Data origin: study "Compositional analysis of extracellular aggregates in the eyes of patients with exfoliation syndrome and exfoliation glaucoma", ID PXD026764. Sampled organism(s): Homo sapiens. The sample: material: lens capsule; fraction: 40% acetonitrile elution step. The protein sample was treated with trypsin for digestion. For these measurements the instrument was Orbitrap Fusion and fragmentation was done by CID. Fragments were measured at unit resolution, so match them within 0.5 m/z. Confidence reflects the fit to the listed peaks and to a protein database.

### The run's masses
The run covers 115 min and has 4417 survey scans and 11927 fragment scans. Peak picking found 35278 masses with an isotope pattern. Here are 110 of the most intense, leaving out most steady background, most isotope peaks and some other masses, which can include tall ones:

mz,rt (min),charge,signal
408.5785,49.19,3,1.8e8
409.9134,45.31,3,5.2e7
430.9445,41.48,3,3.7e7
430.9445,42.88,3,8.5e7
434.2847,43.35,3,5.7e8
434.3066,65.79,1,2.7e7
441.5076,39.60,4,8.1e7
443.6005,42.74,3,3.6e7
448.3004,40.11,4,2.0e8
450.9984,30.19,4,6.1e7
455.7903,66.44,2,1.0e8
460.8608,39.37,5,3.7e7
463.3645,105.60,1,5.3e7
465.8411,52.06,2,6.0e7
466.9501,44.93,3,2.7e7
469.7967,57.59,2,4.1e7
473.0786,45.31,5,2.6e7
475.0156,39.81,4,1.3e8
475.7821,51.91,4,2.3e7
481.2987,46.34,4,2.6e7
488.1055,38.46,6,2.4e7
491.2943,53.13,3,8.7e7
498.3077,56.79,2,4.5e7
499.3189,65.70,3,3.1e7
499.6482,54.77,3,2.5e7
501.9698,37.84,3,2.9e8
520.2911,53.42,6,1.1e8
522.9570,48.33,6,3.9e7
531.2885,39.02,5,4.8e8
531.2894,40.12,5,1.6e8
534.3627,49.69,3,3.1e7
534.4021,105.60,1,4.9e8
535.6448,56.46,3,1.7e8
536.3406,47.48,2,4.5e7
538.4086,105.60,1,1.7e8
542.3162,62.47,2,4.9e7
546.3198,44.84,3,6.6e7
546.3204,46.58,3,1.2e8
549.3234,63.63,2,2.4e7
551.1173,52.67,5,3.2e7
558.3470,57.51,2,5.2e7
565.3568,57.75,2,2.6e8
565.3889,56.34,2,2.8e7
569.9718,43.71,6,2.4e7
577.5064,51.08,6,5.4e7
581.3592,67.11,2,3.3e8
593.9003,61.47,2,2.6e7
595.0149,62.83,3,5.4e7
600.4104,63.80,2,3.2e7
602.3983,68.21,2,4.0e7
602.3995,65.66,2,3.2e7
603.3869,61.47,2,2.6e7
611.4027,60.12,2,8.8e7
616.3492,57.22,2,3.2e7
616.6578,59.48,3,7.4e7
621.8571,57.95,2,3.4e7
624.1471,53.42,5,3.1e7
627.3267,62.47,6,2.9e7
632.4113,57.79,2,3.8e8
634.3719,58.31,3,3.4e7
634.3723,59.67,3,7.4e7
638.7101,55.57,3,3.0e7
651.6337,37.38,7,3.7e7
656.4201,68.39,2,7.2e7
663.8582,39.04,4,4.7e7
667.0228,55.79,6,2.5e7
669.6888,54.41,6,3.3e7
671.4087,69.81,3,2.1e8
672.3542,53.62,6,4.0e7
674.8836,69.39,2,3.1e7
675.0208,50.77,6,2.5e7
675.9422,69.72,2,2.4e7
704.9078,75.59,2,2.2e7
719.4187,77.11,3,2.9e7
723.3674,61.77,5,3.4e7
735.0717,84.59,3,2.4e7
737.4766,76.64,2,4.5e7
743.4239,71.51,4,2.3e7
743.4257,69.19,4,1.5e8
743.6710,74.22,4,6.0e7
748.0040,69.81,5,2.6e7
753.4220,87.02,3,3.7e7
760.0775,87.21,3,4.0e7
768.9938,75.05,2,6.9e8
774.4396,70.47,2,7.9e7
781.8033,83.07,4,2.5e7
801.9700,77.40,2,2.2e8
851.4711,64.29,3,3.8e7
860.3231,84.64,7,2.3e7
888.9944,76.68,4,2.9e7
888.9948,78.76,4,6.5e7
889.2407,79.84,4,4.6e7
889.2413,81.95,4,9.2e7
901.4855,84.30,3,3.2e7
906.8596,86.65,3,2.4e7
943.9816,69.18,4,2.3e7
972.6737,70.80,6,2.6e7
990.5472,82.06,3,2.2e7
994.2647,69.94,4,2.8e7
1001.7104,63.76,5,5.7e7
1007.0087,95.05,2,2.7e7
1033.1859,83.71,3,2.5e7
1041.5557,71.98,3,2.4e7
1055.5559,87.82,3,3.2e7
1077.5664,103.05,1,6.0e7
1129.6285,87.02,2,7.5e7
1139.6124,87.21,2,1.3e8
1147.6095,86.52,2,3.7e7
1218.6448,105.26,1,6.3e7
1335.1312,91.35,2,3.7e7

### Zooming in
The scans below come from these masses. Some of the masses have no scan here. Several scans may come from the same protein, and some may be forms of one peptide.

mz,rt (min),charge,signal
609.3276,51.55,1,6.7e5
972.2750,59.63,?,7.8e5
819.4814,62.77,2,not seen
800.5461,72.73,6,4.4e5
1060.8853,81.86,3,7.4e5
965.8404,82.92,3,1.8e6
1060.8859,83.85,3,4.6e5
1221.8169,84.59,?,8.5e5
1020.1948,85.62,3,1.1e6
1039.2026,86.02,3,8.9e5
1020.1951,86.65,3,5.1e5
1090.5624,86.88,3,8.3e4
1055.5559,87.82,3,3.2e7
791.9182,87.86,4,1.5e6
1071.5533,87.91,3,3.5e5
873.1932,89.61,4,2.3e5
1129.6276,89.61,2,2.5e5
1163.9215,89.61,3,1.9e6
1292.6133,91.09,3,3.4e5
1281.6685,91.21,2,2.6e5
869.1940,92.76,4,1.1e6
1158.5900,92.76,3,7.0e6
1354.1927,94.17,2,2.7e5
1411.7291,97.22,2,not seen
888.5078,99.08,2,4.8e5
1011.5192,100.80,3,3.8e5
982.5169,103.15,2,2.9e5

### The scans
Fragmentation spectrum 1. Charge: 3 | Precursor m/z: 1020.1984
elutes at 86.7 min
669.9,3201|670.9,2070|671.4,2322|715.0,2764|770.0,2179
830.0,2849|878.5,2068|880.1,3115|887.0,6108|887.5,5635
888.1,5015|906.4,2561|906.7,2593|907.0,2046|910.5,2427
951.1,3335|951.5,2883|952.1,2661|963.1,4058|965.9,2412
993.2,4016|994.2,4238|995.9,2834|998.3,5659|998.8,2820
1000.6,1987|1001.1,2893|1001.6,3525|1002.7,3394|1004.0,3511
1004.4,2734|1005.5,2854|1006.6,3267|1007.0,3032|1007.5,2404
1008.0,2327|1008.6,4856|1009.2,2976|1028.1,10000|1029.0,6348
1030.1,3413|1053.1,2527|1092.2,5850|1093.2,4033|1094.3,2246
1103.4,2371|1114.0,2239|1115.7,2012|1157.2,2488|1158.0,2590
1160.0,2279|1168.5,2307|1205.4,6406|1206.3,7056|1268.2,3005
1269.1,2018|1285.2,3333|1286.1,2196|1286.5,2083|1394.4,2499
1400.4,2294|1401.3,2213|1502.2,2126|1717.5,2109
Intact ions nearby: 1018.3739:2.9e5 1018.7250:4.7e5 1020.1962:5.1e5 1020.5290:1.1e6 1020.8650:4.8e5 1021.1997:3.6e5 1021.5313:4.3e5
Rank 1: (tmt)-YLGGFLLVLHSQTDQEPTC(cam)PLGMPR
Chance of being right: 0.99
From: Collagen alpha-4(IV) chain (COL4A4, P53420)
Matched peaks:
mz,ion
669.9,y6
715.0,b11(2+)
830.0,y7
880.1,b6
887.0,b14(2+)
951.1,b15(2+)
993.2,b7
1028.1,y9
1029.0,y9 iso1
1092.2,b8
1093.2,b8 iso1
1157.2,y10
1205.4,b9
1285.2,y11
1286.1,y11 iso1
1394.4,b23(2+)
1400.4,y12
1401.3,y12 iso1

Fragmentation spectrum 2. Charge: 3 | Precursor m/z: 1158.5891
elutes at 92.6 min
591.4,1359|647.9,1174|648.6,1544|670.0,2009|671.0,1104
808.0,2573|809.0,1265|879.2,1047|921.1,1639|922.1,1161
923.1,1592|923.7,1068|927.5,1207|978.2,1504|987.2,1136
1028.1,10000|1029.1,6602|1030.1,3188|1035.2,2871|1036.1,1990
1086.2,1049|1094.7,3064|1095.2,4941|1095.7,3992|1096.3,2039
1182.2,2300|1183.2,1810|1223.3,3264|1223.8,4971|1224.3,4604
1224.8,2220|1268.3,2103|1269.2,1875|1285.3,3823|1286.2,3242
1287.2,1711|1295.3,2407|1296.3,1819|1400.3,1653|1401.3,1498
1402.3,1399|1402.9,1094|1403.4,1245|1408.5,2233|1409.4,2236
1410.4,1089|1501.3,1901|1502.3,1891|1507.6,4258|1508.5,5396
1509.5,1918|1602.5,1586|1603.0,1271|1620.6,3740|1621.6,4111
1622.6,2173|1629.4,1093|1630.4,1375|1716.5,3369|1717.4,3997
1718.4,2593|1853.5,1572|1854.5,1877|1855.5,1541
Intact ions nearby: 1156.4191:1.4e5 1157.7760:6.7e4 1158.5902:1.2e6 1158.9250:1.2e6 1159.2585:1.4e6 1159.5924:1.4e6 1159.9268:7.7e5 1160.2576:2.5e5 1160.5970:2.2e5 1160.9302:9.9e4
Compared with scan 1, the neutral mass is about 415.17 Da heavier. Shared peaks include scan 1's y6, y9, y11 and y12. Moved by the same mass: scan 1's b6 to 1295.3 (b11 here), b7 to 1408.5 (b12 here), b9 to 1620.6 (b14 here).
Rank 1: (tmt)-GFGPGYLGGFLLVLHSQTDQEPTC(cam)PLGMPR
Chance of being right: 0.99
From: Collagen alpha-4(IV) chain (COL4A4, P53420)
Matched peaks:
mz,ion
670.0,y6
671.0,y6 iso1
808.0,b6
809.0,b6 iso1
879.2,b15(2+)
921.1,b7
922.1,b7 iso1
923.1,b16(2+)
927.5,y16(2+)
978.2,b8
987.2,b17(2+)
1028.1,y9
1029.1,y9 iso1
1035.2,b9
1036.1,b9 iso1
1086.2,b19-17(2+) or b19-18(2+)
1095.2,b19(2+)
1182.2,b10
1183.2,b10 iso1
1223.8,b21(2+)
1285.3,y11
1286.2,y11 iso1
1295.3,b11
1296.3,b11 iso1
1400.3,y12
1401.3,y12 iso1
1402.9,b24(2+)
1408.5,b12
1409.4,b12 iso1
1501.3,y13
1502.3,y13 iso1
1507.6,b13 or b26(2+)
1620.6,b14
1621.6,b14 iso1
1629.4,y14
1630.4,y14 iso1
1716.5,y15
1717.4,y15 iso1
1853.5,y16
1854.5,y16 iso1

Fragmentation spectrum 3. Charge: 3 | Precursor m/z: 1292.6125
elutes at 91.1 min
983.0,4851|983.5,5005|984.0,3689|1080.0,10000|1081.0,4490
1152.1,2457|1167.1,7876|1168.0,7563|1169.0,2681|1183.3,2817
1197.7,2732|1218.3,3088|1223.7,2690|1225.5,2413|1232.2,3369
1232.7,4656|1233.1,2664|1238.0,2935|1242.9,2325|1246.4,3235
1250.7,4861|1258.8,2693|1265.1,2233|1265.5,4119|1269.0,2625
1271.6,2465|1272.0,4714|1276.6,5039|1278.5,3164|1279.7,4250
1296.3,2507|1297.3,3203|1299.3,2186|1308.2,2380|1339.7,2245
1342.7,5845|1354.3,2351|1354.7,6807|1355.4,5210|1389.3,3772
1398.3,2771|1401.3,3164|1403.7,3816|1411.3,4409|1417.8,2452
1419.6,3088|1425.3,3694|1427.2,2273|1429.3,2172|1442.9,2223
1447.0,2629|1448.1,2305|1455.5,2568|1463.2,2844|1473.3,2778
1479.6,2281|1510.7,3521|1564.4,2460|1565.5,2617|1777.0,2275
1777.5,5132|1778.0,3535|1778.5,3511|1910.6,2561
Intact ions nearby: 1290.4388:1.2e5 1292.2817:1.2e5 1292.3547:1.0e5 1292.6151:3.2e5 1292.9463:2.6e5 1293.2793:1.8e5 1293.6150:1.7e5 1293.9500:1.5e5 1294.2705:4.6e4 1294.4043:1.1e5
Rank 1: (tmt)-SLWIGYSFLMHTGAGDQGGGQALMSPGSC(cam)LEDFR via the M+1 peak
Chance of being right: 0.70
From: Collagen alpha-4(IV) chain (COL4A4, P53420), if the peptide is right
Matched peaks:
mz,ion
983.0,y8
1080.0,y9
1081.0,y9 iso1
1167.1,y10
1183.3,b8
1232.7,b22(2+)
1296.3,b9
1354.7,b24(2+)
1398.3,b25(2+)
1411.3,y12
1419.6,y27(2+)
1447.0,b26(2+)
1463.2,y28(2+)
1564.4,b11
1777.5,b32(2+)

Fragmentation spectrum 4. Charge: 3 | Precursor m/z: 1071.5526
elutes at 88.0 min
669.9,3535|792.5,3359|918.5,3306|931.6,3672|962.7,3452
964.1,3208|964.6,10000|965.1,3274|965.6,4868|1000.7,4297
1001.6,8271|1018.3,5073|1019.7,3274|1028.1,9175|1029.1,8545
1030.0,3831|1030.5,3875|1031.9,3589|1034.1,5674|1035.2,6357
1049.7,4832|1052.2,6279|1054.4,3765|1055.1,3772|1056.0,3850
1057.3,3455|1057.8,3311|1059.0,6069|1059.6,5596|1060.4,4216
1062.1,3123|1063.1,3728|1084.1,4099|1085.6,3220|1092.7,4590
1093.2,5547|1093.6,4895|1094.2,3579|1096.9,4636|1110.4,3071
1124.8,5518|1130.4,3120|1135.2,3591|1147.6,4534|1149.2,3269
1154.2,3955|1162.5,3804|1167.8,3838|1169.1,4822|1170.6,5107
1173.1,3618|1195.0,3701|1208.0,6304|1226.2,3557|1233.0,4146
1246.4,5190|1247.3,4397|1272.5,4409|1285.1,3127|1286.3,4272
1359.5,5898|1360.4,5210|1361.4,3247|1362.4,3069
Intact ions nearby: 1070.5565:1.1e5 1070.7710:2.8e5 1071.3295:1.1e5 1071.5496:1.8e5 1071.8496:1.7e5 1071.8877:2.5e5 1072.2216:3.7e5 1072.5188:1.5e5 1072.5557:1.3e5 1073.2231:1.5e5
Rank 1: (tmt)-PGYLGGFLLVLHSQTDQEPTC(cam)PLGMPR
Chance of being right: 0.35
From: Collagen alpha-4(IV) chain (COL4A4, P53420), if the peptide is right
Matched peaks:
mz,ion
669.9,y6
792.5,b13(2+)
964.6,b16(2+)
1028.1,y9
1092.7,b18(2+)
1246.4,b10
1247.3,b10 iso1
1359.5,b11
1360.4,b11 iso1

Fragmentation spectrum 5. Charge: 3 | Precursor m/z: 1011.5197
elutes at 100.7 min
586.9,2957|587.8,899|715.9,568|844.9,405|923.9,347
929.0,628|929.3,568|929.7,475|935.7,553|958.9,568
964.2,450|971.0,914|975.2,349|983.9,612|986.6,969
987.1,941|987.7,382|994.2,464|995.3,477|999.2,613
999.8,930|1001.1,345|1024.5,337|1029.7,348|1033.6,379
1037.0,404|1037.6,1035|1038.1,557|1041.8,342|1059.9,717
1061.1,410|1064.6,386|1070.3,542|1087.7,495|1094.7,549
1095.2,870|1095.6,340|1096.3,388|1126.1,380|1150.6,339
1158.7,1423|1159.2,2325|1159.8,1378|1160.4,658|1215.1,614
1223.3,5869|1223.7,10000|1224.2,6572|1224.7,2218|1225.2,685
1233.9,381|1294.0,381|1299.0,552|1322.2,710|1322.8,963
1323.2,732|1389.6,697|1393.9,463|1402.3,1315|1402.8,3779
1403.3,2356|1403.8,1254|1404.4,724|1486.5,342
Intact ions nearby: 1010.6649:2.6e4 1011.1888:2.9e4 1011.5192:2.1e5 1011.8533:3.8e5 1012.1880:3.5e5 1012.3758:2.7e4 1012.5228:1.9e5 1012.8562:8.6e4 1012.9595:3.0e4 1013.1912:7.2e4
Against scan 2, this peptide measures about 441.21 Da lighter. Recurring here: that scan's b17(2+), b19(2+) and b24(2+).
Rank 1: (tmt)-GFGPGYLGGFLLVLHSQTDQEPTC(cam)PL
Chance of being right: 0.65
From: Collagen alpha-4(IV) chain (COL4A4, P53420), if the peptide is right
Matched peaks:
mz,ion
987.1,b17(2+)
999.8,y17(2+)
1037.6,b18(2+)
1095.2,b19(2+)
1159.2,b20(2+)
1223.3,y22(2+)
1322.8,b23(2+)
1402.8,b24(2+)

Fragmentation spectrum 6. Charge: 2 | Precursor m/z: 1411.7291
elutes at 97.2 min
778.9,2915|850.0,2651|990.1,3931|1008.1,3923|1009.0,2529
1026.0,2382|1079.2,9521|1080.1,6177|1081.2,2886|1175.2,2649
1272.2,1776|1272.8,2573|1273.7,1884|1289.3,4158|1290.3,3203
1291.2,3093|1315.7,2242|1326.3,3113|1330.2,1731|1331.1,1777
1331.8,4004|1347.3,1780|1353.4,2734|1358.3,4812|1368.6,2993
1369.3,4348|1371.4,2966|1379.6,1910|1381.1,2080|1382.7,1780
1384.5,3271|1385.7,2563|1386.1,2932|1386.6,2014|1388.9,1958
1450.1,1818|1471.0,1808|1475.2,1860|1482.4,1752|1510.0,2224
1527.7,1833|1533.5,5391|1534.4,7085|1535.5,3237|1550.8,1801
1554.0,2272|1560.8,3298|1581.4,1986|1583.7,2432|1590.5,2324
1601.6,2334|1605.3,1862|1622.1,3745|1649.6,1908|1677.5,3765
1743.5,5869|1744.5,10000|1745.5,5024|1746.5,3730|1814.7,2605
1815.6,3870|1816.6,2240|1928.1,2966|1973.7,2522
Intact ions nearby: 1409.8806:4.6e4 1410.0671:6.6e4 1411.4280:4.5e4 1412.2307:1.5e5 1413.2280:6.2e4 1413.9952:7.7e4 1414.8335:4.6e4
Rank 1: (tmt)-SYWLASAAPLPMMPLSEEAIRPY
Chance of being right: 0.45
From: Collagen alpha-4(IV) chain (COL4A4, P53420), if the peptide is right
Matched peaks:
mz,ion
778.9,b4
850.0,b5
990.1,b7-18
1008.1,b7
1009.0,b7 iso1
1079.2,b8
1080.1,b8 iso1
1289.3,b10
1290.3,b10 iso1
1533.5,y13
1743.5,y15
1814.7,y16

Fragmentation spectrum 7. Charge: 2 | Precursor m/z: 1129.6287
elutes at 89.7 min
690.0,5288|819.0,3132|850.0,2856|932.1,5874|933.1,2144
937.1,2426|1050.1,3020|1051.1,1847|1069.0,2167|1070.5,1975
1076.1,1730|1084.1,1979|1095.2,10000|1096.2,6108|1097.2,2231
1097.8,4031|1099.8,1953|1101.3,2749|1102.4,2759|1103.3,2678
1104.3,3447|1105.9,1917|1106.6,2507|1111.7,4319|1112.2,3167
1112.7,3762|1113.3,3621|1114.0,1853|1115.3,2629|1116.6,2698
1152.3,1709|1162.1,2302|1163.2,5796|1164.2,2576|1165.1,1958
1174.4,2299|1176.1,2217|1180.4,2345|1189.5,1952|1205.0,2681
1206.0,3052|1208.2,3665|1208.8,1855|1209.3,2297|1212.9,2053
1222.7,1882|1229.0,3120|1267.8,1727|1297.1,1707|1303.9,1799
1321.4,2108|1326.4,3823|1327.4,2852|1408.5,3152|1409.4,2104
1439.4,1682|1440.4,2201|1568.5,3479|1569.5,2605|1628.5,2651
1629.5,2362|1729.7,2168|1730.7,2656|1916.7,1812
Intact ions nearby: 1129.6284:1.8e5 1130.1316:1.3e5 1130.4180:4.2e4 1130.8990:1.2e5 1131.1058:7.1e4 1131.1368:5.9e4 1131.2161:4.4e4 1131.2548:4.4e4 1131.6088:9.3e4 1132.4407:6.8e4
Rank 1: (tmt)-LWTGYSLLYLEGQEK(tmt)
Chance of being right: 0.99
From: Collagen alpha-4(IV) chain (COL4A4, P53420)
Matched peaks:
mz,ion
690.0,y4
819.0,y5
850.0,b5
932.1,y6
933.1,y6 iso1
937.1,b6
1050.1,b7
1051.1,b7 iso1
1095.2,y7
1096.2,y7 iso1
1163.2,b8
1164.2,b8 iso1
1321.4,y9
1326.4,b9
1327.4,b9 iso1
1408.5,y10
1409.4,y10 iso1
1439.4,b10
1568.5,b11
1569.5,b11 iso1
1628.5,y12
1629.5,y12 iso1
1729.7,y13
1730.7,y13 iso1

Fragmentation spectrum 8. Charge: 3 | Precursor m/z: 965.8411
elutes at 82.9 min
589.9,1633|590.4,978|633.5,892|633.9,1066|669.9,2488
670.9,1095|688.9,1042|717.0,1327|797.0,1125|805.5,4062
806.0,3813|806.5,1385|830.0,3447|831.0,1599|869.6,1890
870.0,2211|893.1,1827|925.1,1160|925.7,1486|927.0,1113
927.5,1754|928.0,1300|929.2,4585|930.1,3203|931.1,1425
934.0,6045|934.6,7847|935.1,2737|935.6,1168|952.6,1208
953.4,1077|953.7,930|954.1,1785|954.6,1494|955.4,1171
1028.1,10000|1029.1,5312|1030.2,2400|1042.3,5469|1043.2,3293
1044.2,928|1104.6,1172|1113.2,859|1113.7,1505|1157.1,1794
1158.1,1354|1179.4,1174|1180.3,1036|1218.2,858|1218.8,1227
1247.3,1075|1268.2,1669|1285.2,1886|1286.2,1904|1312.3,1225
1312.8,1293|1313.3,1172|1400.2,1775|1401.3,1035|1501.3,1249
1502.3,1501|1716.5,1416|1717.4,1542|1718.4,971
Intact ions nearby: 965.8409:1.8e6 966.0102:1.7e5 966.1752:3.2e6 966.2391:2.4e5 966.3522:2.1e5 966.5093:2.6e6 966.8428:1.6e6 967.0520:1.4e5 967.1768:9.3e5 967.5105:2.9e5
Compared with scan 1, this peptide measures about 163.07 Da lighter. Recurring here: scan 1's y6, y7, y9, y10, y11 and y12. Moved by the same mass, divided by the ion's charge: that scan's b6 to 717.0 (b5 here), b8 to 929.2 (b7 here), b9 to 1042.3 (b8 here), b11(2+) to 633.5 (b10(2+) here), b14(2+) to 805.5 (b13(2+) here).
Rank 1: (tmt)-LGGFLLVLHSQTDQEPTC(cam)PLGMPR
Chance of being right: 0.99
From: Collagen alpha-4(IV) chain (COL4A4, P53420)
Matched peaks:
mz,ion
589.9,b9(2+)
633.5,b10(2+)
669.9,y6
670.9,y6 iso1
717.0,b5
805.5,b13(2+)
830.0,y7
831.0,y7 iso1
869.6,b14(2+)
925.1,b15-18(2+)
927.5,y16(2+)
929.2,b7
930.1,b7 iso1
934.6,b15(2+)
1028.1,y9
1029.1,y9 iso1
1042.3,b8
1043.2,b8 iso1
1113.7,b18(2+)
1157.1,y10
1158.1,y10 iso1
1179.4,b9
1180.3,b9 iso1
1218.8,b20(2+)
1247.3,b21(2+)
1285.2,y11
1286.2,y11 iso1
1312.8,b22(2+)
1400.2,y12
1401.3,y12 iso1
1501.3,y13
1716.5,y15
1717.4,y15 iso1

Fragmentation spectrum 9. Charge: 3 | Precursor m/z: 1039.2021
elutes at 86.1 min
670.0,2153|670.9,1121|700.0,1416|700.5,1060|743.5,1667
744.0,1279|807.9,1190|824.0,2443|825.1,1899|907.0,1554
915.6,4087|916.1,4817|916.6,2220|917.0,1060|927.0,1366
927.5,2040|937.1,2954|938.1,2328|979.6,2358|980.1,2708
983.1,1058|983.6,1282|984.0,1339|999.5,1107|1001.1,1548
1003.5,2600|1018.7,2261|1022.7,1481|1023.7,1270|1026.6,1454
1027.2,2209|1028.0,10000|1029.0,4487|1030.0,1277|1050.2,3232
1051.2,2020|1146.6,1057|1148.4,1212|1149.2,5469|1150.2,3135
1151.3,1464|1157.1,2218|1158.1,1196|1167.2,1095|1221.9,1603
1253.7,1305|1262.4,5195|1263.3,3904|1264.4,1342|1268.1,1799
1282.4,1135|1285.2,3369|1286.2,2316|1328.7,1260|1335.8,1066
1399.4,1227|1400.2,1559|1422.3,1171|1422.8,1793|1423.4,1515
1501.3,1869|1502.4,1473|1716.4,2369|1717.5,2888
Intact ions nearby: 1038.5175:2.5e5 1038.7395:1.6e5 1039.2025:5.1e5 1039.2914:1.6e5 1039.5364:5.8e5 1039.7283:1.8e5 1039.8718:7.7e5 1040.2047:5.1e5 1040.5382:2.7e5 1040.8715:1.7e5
Compared with scan 1, this peptide measures about 57.01 Da heavier. Shared peaks include that scan's y6, y9, y10, y11 and y12. Moved by the same mass, divided by the ion's charge: that scan's b6 to 937.1 (b7 here), b7 to 1050.2 (b8 here), b8 to 1149.2 (b9 here), b9 to 1262.4 (b10 here), b11(2+) to 743.5 (b12(2+) here).
Rank 1: (tmt)-GYLGGFLLVLHSQTDQEPTC(cam)PLGMPR
Chance of being right: 0.99
From: Collagen alpha-4(IV) chain (COL4A4, P53420)
Matched peaks:
mz,ion
670.0,y6
670.9,y6 iso1
700.5,y12(2+) or b11(2+)
743.5,b12(2+)
824.0,b6
916.1,b15(2+)
927.5,y16(2+)
937.1,b7
980.1,b16(2+)
984.0,y17(2+)
1028.0,y9
1029.0,y9 iso1
1050.2,b8
1051.2,b8 iso1
1146.6,y20(2+)
1149.2,b9
1150.2,b9 iso1
1157.1,y10
1158.1,y10 iso1
1262.4,b10
1263.3,b10 iso1
1285.2,y11
1286.2,y11 iso1
1328.7,b22(2+)
1399.4,b11
1400.2,y12
1422.8,b24(2+)
1501.3,y13
1502.4,y13 iso1
1716.4,y15
1717.5,y15 iso1

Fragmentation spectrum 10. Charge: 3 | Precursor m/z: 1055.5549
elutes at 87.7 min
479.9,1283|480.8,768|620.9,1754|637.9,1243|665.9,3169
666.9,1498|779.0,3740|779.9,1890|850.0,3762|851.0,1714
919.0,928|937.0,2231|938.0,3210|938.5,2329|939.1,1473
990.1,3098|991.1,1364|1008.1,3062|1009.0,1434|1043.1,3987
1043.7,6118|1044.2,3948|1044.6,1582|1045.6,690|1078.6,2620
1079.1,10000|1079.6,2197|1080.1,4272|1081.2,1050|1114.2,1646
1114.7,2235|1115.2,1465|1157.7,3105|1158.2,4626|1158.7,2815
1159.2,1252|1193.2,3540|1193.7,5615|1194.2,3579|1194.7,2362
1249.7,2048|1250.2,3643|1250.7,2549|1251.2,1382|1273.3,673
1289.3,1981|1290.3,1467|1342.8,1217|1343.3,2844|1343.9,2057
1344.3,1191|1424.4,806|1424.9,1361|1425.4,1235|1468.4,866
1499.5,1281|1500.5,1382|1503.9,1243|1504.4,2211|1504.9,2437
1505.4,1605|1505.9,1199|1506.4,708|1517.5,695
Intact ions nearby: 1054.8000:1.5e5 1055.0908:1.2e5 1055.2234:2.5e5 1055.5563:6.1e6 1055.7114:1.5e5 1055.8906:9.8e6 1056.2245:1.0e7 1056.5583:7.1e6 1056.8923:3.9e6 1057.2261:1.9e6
Rank 1: (tmt)-SYWLASAAPLPMMPLSEEAIRPYVSR
Chance of being right: 0.90
From: Collagen alpha-4(IV) chain (COL4A4, P53420)
Matched peaks:
mz,ion
479.9,b2
620.9,y5
637.9,a3
665.9,b3
666.9,b3 iso1
779.0,b4
779.9,b4 iso1
850.0,b5
851.0,b5 iso1
919.0,b6-18
937.0,b6
938.0,y16(2+)
990.1,b7-18
991.1,b7-18 iso1
1008.1,b7
1009.0,b7 iso1
1043.7,y18(2+)
1078.6,y19(2+)
1114.7,y20(2+)
1157.7,y21(2+)
1193.7,y22(2+)
1194.2,b20(2+)
1250.2,y23(2+)
1289.3,b10
1290.3,b10 iso1
1343.3,y24(2+)
1424.9,y25(2+)
1499.5,b12-18 or y13-17
1517.5,b12

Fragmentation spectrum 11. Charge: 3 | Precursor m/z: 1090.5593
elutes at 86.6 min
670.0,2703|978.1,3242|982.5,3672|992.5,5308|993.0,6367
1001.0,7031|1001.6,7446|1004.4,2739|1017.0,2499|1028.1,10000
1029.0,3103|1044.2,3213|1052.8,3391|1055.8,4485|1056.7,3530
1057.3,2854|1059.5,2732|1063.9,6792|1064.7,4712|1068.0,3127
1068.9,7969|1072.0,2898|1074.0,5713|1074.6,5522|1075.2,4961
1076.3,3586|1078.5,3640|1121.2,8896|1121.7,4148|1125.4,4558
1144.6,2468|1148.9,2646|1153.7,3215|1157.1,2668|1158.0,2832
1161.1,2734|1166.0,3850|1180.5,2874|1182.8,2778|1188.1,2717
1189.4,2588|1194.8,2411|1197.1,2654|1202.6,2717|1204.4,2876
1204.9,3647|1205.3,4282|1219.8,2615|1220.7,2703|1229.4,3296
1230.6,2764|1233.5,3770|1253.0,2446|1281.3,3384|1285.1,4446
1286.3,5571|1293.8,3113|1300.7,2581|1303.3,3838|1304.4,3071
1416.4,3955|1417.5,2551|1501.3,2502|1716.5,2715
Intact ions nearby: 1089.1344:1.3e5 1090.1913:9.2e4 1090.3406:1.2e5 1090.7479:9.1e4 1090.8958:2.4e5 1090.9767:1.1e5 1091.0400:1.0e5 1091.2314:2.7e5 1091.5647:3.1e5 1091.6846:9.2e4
Compared with scan 9, the neutral mass is about 154.07 Da heavier. Recurring here: that scan's y6, y9, y10, y11, y13 and y15. Moved by the same mass, divided by the ion's charge: scan 9's b6 to 978.1 (b8 here), b8 to 1204.4 (b10 here), b9 to 1303.3 (b11 here), b10 to 1416.4 (b12 here), b15(2+) to 993.0 (b17(2+) here).
Rank 1: (tmt)-GPGYLGGFLLVLHSQTDQEPTC(cam)PLGMPR
Chance of being right: 0.80
From: Collagen alpha-4(IV) chain (COL4A4, P53420), if the peptide is right
Matched peaks:
mz,ion
670.0,y6
978.1,b8
993.0,b17(2+)
1028.1,y9
1029.0,y9 iso1
1057.3,b18(2+)
1121.2,b19(2+)
1157.1,y10
1204.4,b10
1219.8,y21(2+)
1220.7,b21(2+)
1285.1,y11
1300.7,b22(2+)
1303.3,b11
1304.4,b11 iso1
1416.4,b12
1417.5,b12 iso1
1501.3,y13
1716.5,y15

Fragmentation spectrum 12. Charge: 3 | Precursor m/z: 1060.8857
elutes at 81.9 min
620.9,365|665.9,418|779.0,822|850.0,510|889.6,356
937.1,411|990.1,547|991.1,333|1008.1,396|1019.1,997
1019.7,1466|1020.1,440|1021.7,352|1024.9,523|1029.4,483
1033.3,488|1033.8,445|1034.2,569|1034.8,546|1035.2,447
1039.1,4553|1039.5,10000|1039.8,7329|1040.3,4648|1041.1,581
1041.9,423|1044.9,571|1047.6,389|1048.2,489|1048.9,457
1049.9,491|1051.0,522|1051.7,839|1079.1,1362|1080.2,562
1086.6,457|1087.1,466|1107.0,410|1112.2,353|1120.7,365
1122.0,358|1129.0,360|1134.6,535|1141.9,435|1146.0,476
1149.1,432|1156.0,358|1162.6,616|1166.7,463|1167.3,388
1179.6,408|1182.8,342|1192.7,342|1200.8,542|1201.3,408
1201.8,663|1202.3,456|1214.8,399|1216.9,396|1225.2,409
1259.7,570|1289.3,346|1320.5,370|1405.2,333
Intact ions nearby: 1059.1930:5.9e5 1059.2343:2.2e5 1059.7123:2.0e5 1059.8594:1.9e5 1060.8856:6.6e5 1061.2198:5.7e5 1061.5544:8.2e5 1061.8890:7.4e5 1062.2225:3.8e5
Rank 1: (tmt)-SYWLASAAPLPM(ox)MPLSEEAIRPYVSR
Chance of being right: 0.50
Runners-up: (tmt)-SYWLASAAPLPMM(ox)PLSEEAIRPYVSR 0.40
Same sequence; the site is what is uncertain.
From: Collagen alpha-4(IV) chain (COL4A4, P53420)
Matched peaks (first sequence):
mz,ion
620.9,y5
665.9,b3
779.0,b4
850.0,b5
1008.1,b7
1051.7,y18(2+)
1079.1,b8
1080.2,b8 iso1

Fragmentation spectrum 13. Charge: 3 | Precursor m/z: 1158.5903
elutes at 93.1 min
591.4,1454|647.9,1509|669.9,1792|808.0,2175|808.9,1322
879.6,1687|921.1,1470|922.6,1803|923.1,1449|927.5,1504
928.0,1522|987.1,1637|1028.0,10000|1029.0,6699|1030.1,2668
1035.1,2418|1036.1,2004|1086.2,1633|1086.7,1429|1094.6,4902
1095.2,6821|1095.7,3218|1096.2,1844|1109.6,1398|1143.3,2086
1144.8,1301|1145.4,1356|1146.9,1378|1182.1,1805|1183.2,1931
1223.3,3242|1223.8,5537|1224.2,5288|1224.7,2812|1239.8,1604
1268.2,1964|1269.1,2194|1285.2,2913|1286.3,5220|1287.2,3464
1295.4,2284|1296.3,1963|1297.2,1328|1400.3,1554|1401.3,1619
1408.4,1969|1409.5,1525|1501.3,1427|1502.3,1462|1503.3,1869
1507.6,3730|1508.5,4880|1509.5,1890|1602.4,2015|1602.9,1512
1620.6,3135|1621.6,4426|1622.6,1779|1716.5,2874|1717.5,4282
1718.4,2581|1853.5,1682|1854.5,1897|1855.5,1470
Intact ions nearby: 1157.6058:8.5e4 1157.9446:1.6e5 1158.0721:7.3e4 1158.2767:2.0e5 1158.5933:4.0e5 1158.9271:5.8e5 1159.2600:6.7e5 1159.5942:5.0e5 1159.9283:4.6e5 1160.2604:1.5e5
The same precursor as scan 2. The peaks in common include that scan's y6, y9, y11, y12, y13, y15, y16 and y16(2+).
Rank 1: (tmt)-GFGPGYLGGFLLVLHSQTDQEPTC(cam)PLGMPR
Chance of being right: 0.99
From: Collagen alpha-4(IV) chain (COL4A4, P53420)
Matched peaks:
mz,ion
669.9,y6
808.0,b6
808.9,b6 iso1
879.6,b15(2+)
921.1,b7
922.6,b16(2+)
927.5,y16(2+)
987.1,b17(2+)
1028.0,y9
1029.0,y9 iso1
1035.1,b9
1036.1,b9 iso1
1095.2,b19(2+)
1182.1,b10
1223.8,b21(2+)
1285.2,y11
1295.4,b11
1296.3,b11 iso1
1400.3,y12
1401.3,y12 iso1
1408.4,b12
1409.5,b12 iso1
1501.3,y13
1502.3,y13 iso1
1507.6,b13 or b26(2+)
1620.6,b14
1716.5,y15
1853.5,y16
1854.5,y16 iso1

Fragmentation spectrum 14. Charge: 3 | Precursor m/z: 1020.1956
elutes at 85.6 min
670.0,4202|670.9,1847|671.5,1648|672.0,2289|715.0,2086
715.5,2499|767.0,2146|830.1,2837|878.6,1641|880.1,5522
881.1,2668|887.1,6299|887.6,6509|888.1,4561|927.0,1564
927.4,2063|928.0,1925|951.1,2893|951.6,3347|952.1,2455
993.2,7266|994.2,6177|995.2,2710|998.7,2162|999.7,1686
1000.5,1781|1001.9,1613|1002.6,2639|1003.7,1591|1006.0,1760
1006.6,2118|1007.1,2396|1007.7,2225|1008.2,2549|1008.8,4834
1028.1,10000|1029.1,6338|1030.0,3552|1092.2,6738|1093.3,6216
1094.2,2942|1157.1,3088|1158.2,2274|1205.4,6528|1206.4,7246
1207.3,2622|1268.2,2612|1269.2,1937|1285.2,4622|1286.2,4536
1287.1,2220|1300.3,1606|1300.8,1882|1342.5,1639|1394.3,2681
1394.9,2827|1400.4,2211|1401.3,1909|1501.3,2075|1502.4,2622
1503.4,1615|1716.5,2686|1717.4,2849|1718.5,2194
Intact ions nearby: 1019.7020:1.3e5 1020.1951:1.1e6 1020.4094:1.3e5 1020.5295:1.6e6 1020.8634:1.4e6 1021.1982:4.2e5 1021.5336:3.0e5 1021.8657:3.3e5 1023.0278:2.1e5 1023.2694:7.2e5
Same precursor as scan 1. Shared peaks include scan 1's b15(2+), b23(2+), y6, y7, y9, y10, y11 and y12.
Rank 1: (tmt)-YLGGFLLVLHSQTDQEPTC(cam)PLGMPR
Chance of being right: 0.99
From: Collagen alpha-4(IV) chain (COL4A4, P53420)
Matched peaks:
mz,ion
670.0,y6
670.9,y6 iso1
671.5,b10(2+)
715.5,b11(2+)
767.0,b5
830.1,y7
880.1,b6
881.1,b6 iso1
887.6,b14(2+)
927.4,y16(2+)
951.6,b15(2+)
993.2,b7
1028.1,y9
1029.1,y9 iso1
1092.2,b8
1157.1,y10
1158.2,y10 iso1
1205.4,b9
1285.2,y11
1286.2,y11 iso1
1300.3,b21(2+)
1342.5,b10
1394.3,b23(2+)
1400.4,y12
1401.3,y12 iso1
1501.3,y13
1716.5,y15
1717.4,y15 iso1

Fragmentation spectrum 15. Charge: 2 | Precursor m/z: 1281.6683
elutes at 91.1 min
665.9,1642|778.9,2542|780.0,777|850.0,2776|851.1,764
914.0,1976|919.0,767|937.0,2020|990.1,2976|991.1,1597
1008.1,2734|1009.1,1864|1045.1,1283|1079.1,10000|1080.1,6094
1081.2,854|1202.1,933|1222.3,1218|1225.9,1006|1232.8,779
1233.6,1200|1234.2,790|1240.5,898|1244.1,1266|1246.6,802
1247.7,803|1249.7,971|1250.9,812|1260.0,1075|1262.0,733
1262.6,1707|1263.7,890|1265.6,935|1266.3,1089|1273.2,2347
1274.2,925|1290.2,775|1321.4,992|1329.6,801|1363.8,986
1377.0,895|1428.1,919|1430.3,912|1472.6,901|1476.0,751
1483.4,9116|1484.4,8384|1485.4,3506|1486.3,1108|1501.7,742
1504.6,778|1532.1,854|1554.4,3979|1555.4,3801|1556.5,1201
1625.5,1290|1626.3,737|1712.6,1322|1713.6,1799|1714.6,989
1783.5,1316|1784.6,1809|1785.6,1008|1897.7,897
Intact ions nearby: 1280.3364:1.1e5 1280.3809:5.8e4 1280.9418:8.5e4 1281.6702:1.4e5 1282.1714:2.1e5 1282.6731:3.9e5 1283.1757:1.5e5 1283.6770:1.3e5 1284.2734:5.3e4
Relative to scan 10, the neutral mass is about 602.32 Da lighter. Shared peaks include scan 10's b3, b4, b5, b6 and b7.
Rank 1: (tmt)-SYWLASAAPLPMMPLSEEAIR
Chance of being right: 0.55
From: Collagen alpha-4(IV) chain (COL4A4, P53420), if the peptide is right
Matched peaks:
mz,ion
665.9,b3
778.9,b4
780.0,b4 iso1
850.0,b5
851.1,b5 iso1
919.0,b6-18
937.0,b6
990.1,b7-18
991.1,b7-18 iso1
1008.1,b7
1009.1,b7 iso1
1045.1,y9
1079.1,b8
1080.1,b8 iso1
1273.2,y11
1274.2,y11 iso1
1483.4,y13
1484.4,y13 iso1
1554.4,y14
1555.4,y14 iso1
1625.5,y15
1626.3,y15 iso1
1712.6,y16
1783.5,y17

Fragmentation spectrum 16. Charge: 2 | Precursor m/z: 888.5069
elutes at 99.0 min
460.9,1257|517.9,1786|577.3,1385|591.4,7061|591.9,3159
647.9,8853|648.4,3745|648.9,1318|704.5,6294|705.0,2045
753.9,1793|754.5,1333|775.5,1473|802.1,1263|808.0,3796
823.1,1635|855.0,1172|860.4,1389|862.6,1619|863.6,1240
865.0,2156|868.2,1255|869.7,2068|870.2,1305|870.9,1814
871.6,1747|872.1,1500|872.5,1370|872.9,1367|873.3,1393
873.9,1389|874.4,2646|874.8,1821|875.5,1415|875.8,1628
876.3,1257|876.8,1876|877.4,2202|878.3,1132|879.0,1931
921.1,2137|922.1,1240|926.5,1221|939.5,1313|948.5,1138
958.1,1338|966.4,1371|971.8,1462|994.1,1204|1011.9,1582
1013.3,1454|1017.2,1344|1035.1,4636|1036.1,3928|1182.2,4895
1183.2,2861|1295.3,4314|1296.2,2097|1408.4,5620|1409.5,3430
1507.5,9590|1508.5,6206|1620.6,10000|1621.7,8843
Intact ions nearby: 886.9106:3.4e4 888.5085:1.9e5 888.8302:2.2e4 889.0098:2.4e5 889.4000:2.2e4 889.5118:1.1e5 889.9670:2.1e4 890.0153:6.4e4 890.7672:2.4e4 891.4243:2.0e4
Compared with scan 2, the neutral mass is about 1697.75 Da lighter. The peaks in common include that scan's b6, b7, b9, b10, b11, b12 and b14.
Rank 1: (tmt)-GFGPGYLGGFLLVLH
Chance of being right: 0.98
From: Collagen alpha-4(IV) chain (COL4A4, P53420)
Matched peaks:
mz,ion
808.0,b6
879.0,precursor-18(2+)
921.1,b7
922.1,b7 iso1
1017.2,b9-18
1035.1,b9
1182.2,b10
1183.2,b10 iso1
1295.3,b11
1296.2,b11 iso1
1408.4,b12
1409.5,b12 iso1
1507.5,b13
1508.5,b13 iso1
1620.6,b14
1621.7,b14 iso1

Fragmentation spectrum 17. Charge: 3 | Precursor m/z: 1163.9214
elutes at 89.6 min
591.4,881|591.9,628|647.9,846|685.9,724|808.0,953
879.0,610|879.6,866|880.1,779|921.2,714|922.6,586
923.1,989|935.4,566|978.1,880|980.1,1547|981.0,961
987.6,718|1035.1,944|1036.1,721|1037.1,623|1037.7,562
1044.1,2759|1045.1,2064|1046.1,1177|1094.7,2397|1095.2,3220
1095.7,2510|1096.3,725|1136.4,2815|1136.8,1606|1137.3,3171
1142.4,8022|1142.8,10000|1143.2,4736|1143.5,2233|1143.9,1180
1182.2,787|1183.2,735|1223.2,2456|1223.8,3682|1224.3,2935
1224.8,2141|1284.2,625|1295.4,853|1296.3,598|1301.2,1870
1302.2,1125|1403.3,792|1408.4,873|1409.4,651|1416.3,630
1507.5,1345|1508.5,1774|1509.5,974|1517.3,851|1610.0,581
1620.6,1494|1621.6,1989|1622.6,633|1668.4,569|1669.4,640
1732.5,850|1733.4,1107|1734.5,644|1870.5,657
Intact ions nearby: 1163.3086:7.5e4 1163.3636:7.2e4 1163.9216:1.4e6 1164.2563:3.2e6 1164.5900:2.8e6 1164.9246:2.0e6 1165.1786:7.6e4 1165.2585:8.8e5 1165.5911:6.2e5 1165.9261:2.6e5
Relative to scan 13, the neutral mass is about 15.99 Da heavier. Shared peaks include that scan's b9, b10, b11, b12, b14, b15(2+), b19(2+) and b21(2+). Shifted by that mass: that scan's y6 to 685.9, y9 to 1044.1, y11 to 1301.2, y12 to 1416.3, y13 to 1517.3.
Rank 1: (tmt)-GFGPGYLGGFLLVLHSQTDQEPTC(cam)PLGM(ox)PR
Chance of being right: 0.98
From: Collagen alpha-4(IV) chain (COL4A4, P53420)
Matched peaks:
mz,ion
685.9,y6
808.0,b6
879.6,b15(2+)
921.2,b7
923.1,b16(2+)
935.4,y16(2+)
1035.1,b9
1036.1,b9 iso1
1037.7,b18(2+)
1044.1,y9
1045.1,y9 iso1
1095.2,b19(2+)
1182.2,b10
1183.2,b10 iso1
1223.8,b21(2+)
1284.2,y11-17
1295.4,b11
1296.3,b11 iso1
1301.2,y11
1302.2,y11 iso1
1408.4,b12
1409.4,b12 iso1
1416.3,y12
1507.5,b13 or b26(2+)
1517.3,y13
1610.0,b28(2+)
1620.6,b14
1732.5,y15
1733.4,y15 iso1

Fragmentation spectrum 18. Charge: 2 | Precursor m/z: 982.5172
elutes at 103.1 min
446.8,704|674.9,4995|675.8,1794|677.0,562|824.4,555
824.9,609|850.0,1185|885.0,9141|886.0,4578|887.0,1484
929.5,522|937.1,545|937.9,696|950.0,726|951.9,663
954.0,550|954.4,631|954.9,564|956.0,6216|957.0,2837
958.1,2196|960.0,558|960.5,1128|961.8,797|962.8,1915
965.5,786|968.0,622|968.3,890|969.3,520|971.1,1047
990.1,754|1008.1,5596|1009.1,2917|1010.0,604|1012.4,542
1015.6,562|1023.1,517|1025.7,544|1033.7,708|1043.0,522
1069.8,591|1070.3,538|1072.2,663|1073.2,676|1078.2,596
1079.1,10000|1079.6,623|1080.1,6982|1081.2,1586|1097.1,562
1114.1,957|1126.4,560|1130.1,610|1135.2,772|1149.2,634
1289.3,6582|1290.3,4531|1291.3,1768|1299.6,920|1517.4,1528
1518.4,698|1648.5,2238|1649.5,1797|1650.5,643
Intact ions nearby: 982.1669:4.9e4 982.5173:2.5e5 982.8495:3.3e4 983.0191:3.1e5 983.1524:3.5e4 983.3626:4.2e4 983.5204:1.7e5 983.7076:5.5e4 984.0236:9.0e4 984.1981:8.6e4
Rank 1: not identified

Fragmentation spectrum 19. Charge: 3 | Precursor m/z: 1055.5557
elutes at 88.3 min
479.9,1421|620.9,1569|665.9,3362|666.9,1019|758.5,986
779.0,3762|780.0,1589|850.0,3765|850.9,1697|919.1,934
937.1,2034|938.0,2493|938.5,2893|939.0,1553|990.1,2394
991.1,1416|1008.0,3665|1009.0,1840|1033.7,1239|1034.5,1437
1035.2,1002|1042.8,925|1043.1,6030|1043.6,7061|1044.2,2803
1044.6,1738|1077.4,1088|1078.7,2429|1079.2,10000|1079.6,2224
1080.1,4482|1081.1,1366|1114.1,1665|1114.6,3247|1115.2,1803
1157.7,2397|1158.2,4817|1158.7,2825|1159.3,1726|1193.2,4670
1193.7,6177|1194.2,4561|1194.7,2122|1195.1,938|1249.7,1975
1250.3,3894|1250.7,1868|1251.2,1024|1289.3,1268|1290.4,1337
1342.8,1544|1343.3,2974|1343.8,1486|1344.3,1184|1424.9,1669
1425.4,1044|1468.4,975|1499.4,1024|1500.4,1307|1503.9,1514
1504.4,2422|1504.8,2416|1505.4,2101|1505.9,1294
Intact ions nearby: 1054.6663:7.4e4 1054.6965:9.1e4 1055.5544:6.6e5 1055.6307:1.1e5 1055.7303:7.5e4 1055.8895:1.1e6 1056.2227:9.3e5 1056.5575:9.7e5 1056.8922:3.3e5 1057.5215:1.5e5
Same precursor as scan 10. Shared peaks include scan 10's y18(2+), y19(2+), y20(2+), y21(2+), y22(2+), y23(2+), y24(2+) and y25(2+).
Rank 1: (tmt)-SYWLASAAPLPMMPLSEEAIRPYVSR
Chance of being right: 0.90
From: Collagen alpha-4(IV) chain (COL4A4, P53420)
Matched peaks:
mz,ion
479.9,b2
620.9,y5
665.9,b3
666.9,b3 iso1
758.5,y13(2+)
779.0,b4
780.0,b4 iso1
850.0,b5
850.9,b5 iso1
919.1,b6-18
937.1,b6
938.5,y16(2+)
990.1,b7-18
991.1,b7-18 iso1
1008.0,b7
1009.0,b7 iso1
1043.6,y18(2+)
1078.7,y19(2+)
1079.2,b8
1114.6,y20(2+)
1157.7,y21(2+)
1193.7,y22(2+)
1250.3,y23(2+)
1289.3,b10
1343.3,y24(2+)
1424.9,y25(2+)
1499.4,b12-18 or y13-17

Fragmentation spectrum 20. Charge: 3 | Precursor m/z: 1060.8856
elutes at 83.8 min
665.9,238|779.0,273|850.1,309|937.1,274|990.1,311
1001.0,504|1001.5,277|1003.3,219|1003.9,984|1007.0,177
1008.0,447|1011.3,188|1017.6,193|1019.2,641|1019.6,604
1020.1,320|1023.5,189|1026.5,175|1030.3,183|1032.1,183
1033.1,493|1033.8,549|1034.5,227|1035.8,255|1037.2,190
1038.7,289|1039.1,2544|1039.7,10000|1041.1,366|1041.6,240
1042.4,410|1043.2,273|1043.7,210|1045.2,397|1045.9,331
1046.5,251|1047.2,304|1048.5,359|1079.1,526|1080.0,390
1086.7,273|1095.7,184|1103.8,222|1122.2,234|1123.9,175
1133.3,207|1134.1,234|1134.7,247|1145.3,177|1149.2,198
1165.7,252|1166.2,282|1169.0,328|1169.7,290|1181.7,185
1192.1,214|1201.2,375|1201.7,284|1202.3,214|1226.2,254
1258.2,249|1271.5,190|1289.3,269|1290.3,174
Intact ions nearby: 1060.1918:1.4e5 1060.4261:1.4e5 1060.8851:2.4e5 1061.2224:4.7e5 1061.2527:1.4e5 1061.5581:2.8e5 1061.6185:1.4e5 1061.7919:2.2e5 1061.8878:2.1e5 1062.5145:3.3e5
Rank 1: (tmt)-SYWLASAAPLPM(ox)MPLSEEAIRPYVSR
Chance of being right: 0.50
Runners-up: (tmt)-SYWLASAAPLPMM(ox)PLSEEAIRPYVSR 0.40
Same sequence; the site is what is uncertain.
From: Collagen alpha-4(IV) chain (COL4A4, P53420)
Matched peaks (first sequence):
mz,ion
779.0,b4
850.1,b5

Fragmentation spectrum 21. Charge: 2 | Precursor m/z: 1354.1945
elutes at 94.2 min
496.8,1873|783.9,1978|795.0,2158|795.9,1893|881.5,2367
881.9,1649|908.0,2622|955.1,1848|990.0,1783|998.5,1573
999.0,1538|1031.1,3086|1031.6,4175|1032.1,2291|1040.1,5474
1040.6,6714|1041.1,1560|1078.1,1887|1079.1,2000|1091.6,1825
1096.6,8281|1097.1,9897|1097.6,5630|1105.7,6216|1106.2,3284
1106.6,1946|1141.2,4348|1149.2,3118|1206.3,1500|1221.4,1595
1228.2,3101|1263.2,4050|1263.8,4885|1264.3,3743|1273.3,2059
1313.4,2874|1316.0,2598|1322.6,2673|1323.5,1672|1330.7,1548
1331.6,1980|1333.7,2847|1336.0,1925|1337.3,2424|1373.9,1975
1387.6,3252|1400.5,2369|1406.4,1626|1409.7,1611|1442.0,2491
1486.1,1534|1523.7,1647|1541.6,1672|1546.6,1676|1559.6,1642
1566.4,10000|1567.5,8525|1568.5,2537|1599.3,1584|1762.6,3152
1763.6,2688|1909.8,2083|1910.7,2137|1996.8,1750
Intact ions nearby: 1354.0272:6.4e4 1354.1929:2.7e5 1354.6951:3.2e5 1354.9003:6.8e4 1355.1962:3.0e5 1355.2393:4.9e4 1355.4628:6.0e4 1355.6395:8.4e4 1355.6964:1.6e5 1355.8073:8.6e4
Rank 1: (tmt)-AHNQDLGLAGSC(cam)LPVFSTLPFAY
Chance of being right: 0.99
From: Collagen alpha-4(IV) chain (COL4A4, P53420)
Matched peaks:
mz,ion
496.8,y4
795.0,b5
908.0,b6
1078.1,b8
1105.7,b19(2+)
1141.2,y10
1149.2,b9
1206.3,b10
1566.4,b13
1567.5,b13 iso1
1762.6,b15
1763.6,b15 iso1
1909.8,b16
1910.7,b16 iso1
1996.8,b17

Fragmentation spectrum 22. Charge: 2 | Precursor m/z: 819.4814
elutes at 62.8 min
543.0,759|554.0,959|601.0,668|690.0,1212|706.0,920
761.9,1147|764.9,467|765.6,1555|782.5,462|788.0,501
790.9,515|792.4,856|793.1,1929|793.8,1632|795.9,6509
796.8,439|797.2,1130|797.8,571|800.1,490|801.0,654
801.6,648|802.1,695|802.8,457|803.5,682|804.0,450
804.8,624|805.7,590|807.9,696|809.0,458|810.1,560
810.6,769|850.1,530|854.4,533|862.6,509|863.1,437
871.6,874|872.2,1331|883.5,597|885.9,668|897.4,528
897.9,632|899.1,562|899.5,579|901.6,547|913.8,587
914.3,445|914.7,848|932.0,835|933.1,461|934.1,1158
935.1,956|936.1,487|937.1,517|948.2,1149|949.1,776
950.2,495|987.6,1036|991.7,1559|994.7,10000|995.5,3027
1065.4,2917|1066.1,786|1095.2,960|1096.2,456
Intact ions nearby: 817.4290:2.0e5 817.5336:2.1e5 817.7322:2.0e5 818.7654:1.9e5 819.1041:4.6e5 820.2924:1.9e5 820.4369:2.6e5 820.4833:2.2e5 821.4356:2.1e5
Rank 1: unidentified

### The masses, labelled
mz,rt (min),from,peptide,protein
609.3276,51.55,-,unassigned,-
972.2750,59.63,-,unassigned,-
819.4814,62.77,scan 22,unassigned,-
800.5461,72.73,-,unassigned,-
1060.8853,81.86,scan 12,(tmt)-SYWLASAAPLPM(ox)MPLSEEAIRPYVSR (site uncertain),COL4A4
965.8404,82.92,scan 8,(tmt)-LGGFLLVLHSQTDQEPTC(cam)PLGMPR,COL4A4
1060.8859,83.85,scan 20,(tmt)-SYWLASAAPLPM(ox)MPLSEEAIRPYVSR (site uncertain),COL4A4
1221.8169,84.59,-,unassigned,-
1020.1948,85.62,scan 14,(tmt)-YLGGFLLVLHSQTDQEPTC(cam)PLGMPR,COL4A4
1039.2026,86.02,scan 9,(tmt)-GYLGGFLLVLHSQTDQEPTC(cam)PLGMPR,COL4A4
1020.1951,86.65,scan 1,(tmt)-YLGGFLLVLHSQTDQEPTC(cam)PLGMPR,COL4A4
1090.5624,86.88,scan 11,(tmt)-GPGYLGGFLLVLHSQTDQEPTC(cam)PLGMPR (uncertain),"COL4A4, if the peptide is right"
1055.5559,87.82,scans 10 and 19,(tmt)-SYWLASAAPLPMMPLSEEAIRPYVSR,COL4A4
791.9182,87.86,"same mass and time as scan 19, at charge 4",(tmt)-SYWLASAAPLPMMPLSEEAIRPYVSR,COL4A4
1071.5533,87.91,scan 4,(tmt)-PGYLGGFLLVLHSQTDQEPTC(cam)PLGMPR (only a guess),"COL4A4, if the peptide is right"
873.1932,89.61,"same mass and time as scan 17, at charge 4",(tmt)-GFGPGYLGGFLLVLHSQTDQEPTC(cam)PLGM(ox)PR,COL4A4
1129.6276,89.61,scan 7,(tmt)-LWTGYSLLYLEGQEK(tmt),COL4A4
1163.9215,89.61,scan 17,(tmt)-GFGPGYLGGFLLVLHSQTDQEPTC(cam)PLGM(ox)PR,COL4A4
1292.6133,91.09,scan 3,(tmt)-SLWIGYSFLMHTGAGDQGGGQALMSPGSC(cam)LEDFR via the M+1 peak (uncertain),"COL4A4, if the peptide is right"
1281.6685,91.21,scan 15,(tmt)-SYWLASAAPLPMMPLSEEAIR (uncertain),"COL4A4, if the peptide is right"
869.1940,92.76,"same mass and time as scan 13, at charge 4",(tmt)-GFGPGYLGGFLLVLHSQTDQEPTC(cam)PLGMPR,COL4A4
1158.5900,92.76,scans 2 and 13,(tmt)-GFGPGYLGGFLLVLHSQTDQEPTC(cam)PLGMPR,COL4A4
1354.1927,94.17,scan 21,(tmt)-AHNQDLGLAGSC(cam)LPVFSTLPFAY,COL4A4
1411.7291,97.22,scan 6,(tmt)-SYWLASAAPLPMMPLSEEAIRPY (only a guess),"COL4A4, if the peptide is right"
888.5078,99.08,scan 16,(tmt)-GFGPGYLGGFLLVLH,COL4A4
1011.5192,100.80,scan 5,(tmt)-GFGPGYLGGFLLVLHSQTDQEPTC(cam)PL (uncertain),"COL4A4, if the peptide is right"
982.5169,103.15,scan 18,unassigned,-

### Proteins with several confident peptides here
- Scans 1, 2, 7, 8, 9, 10, 12, 13, 14, 16, 17, 19, 20 and 21: 8 peptides of Collagen alpha-4(IV) chain (COL4A4, P53420). These scans cover residues 1457-1524 and 1540-1565 of its 1690 residues. Scans 3, 4, 5, 6, 11 and 15 may belong here too.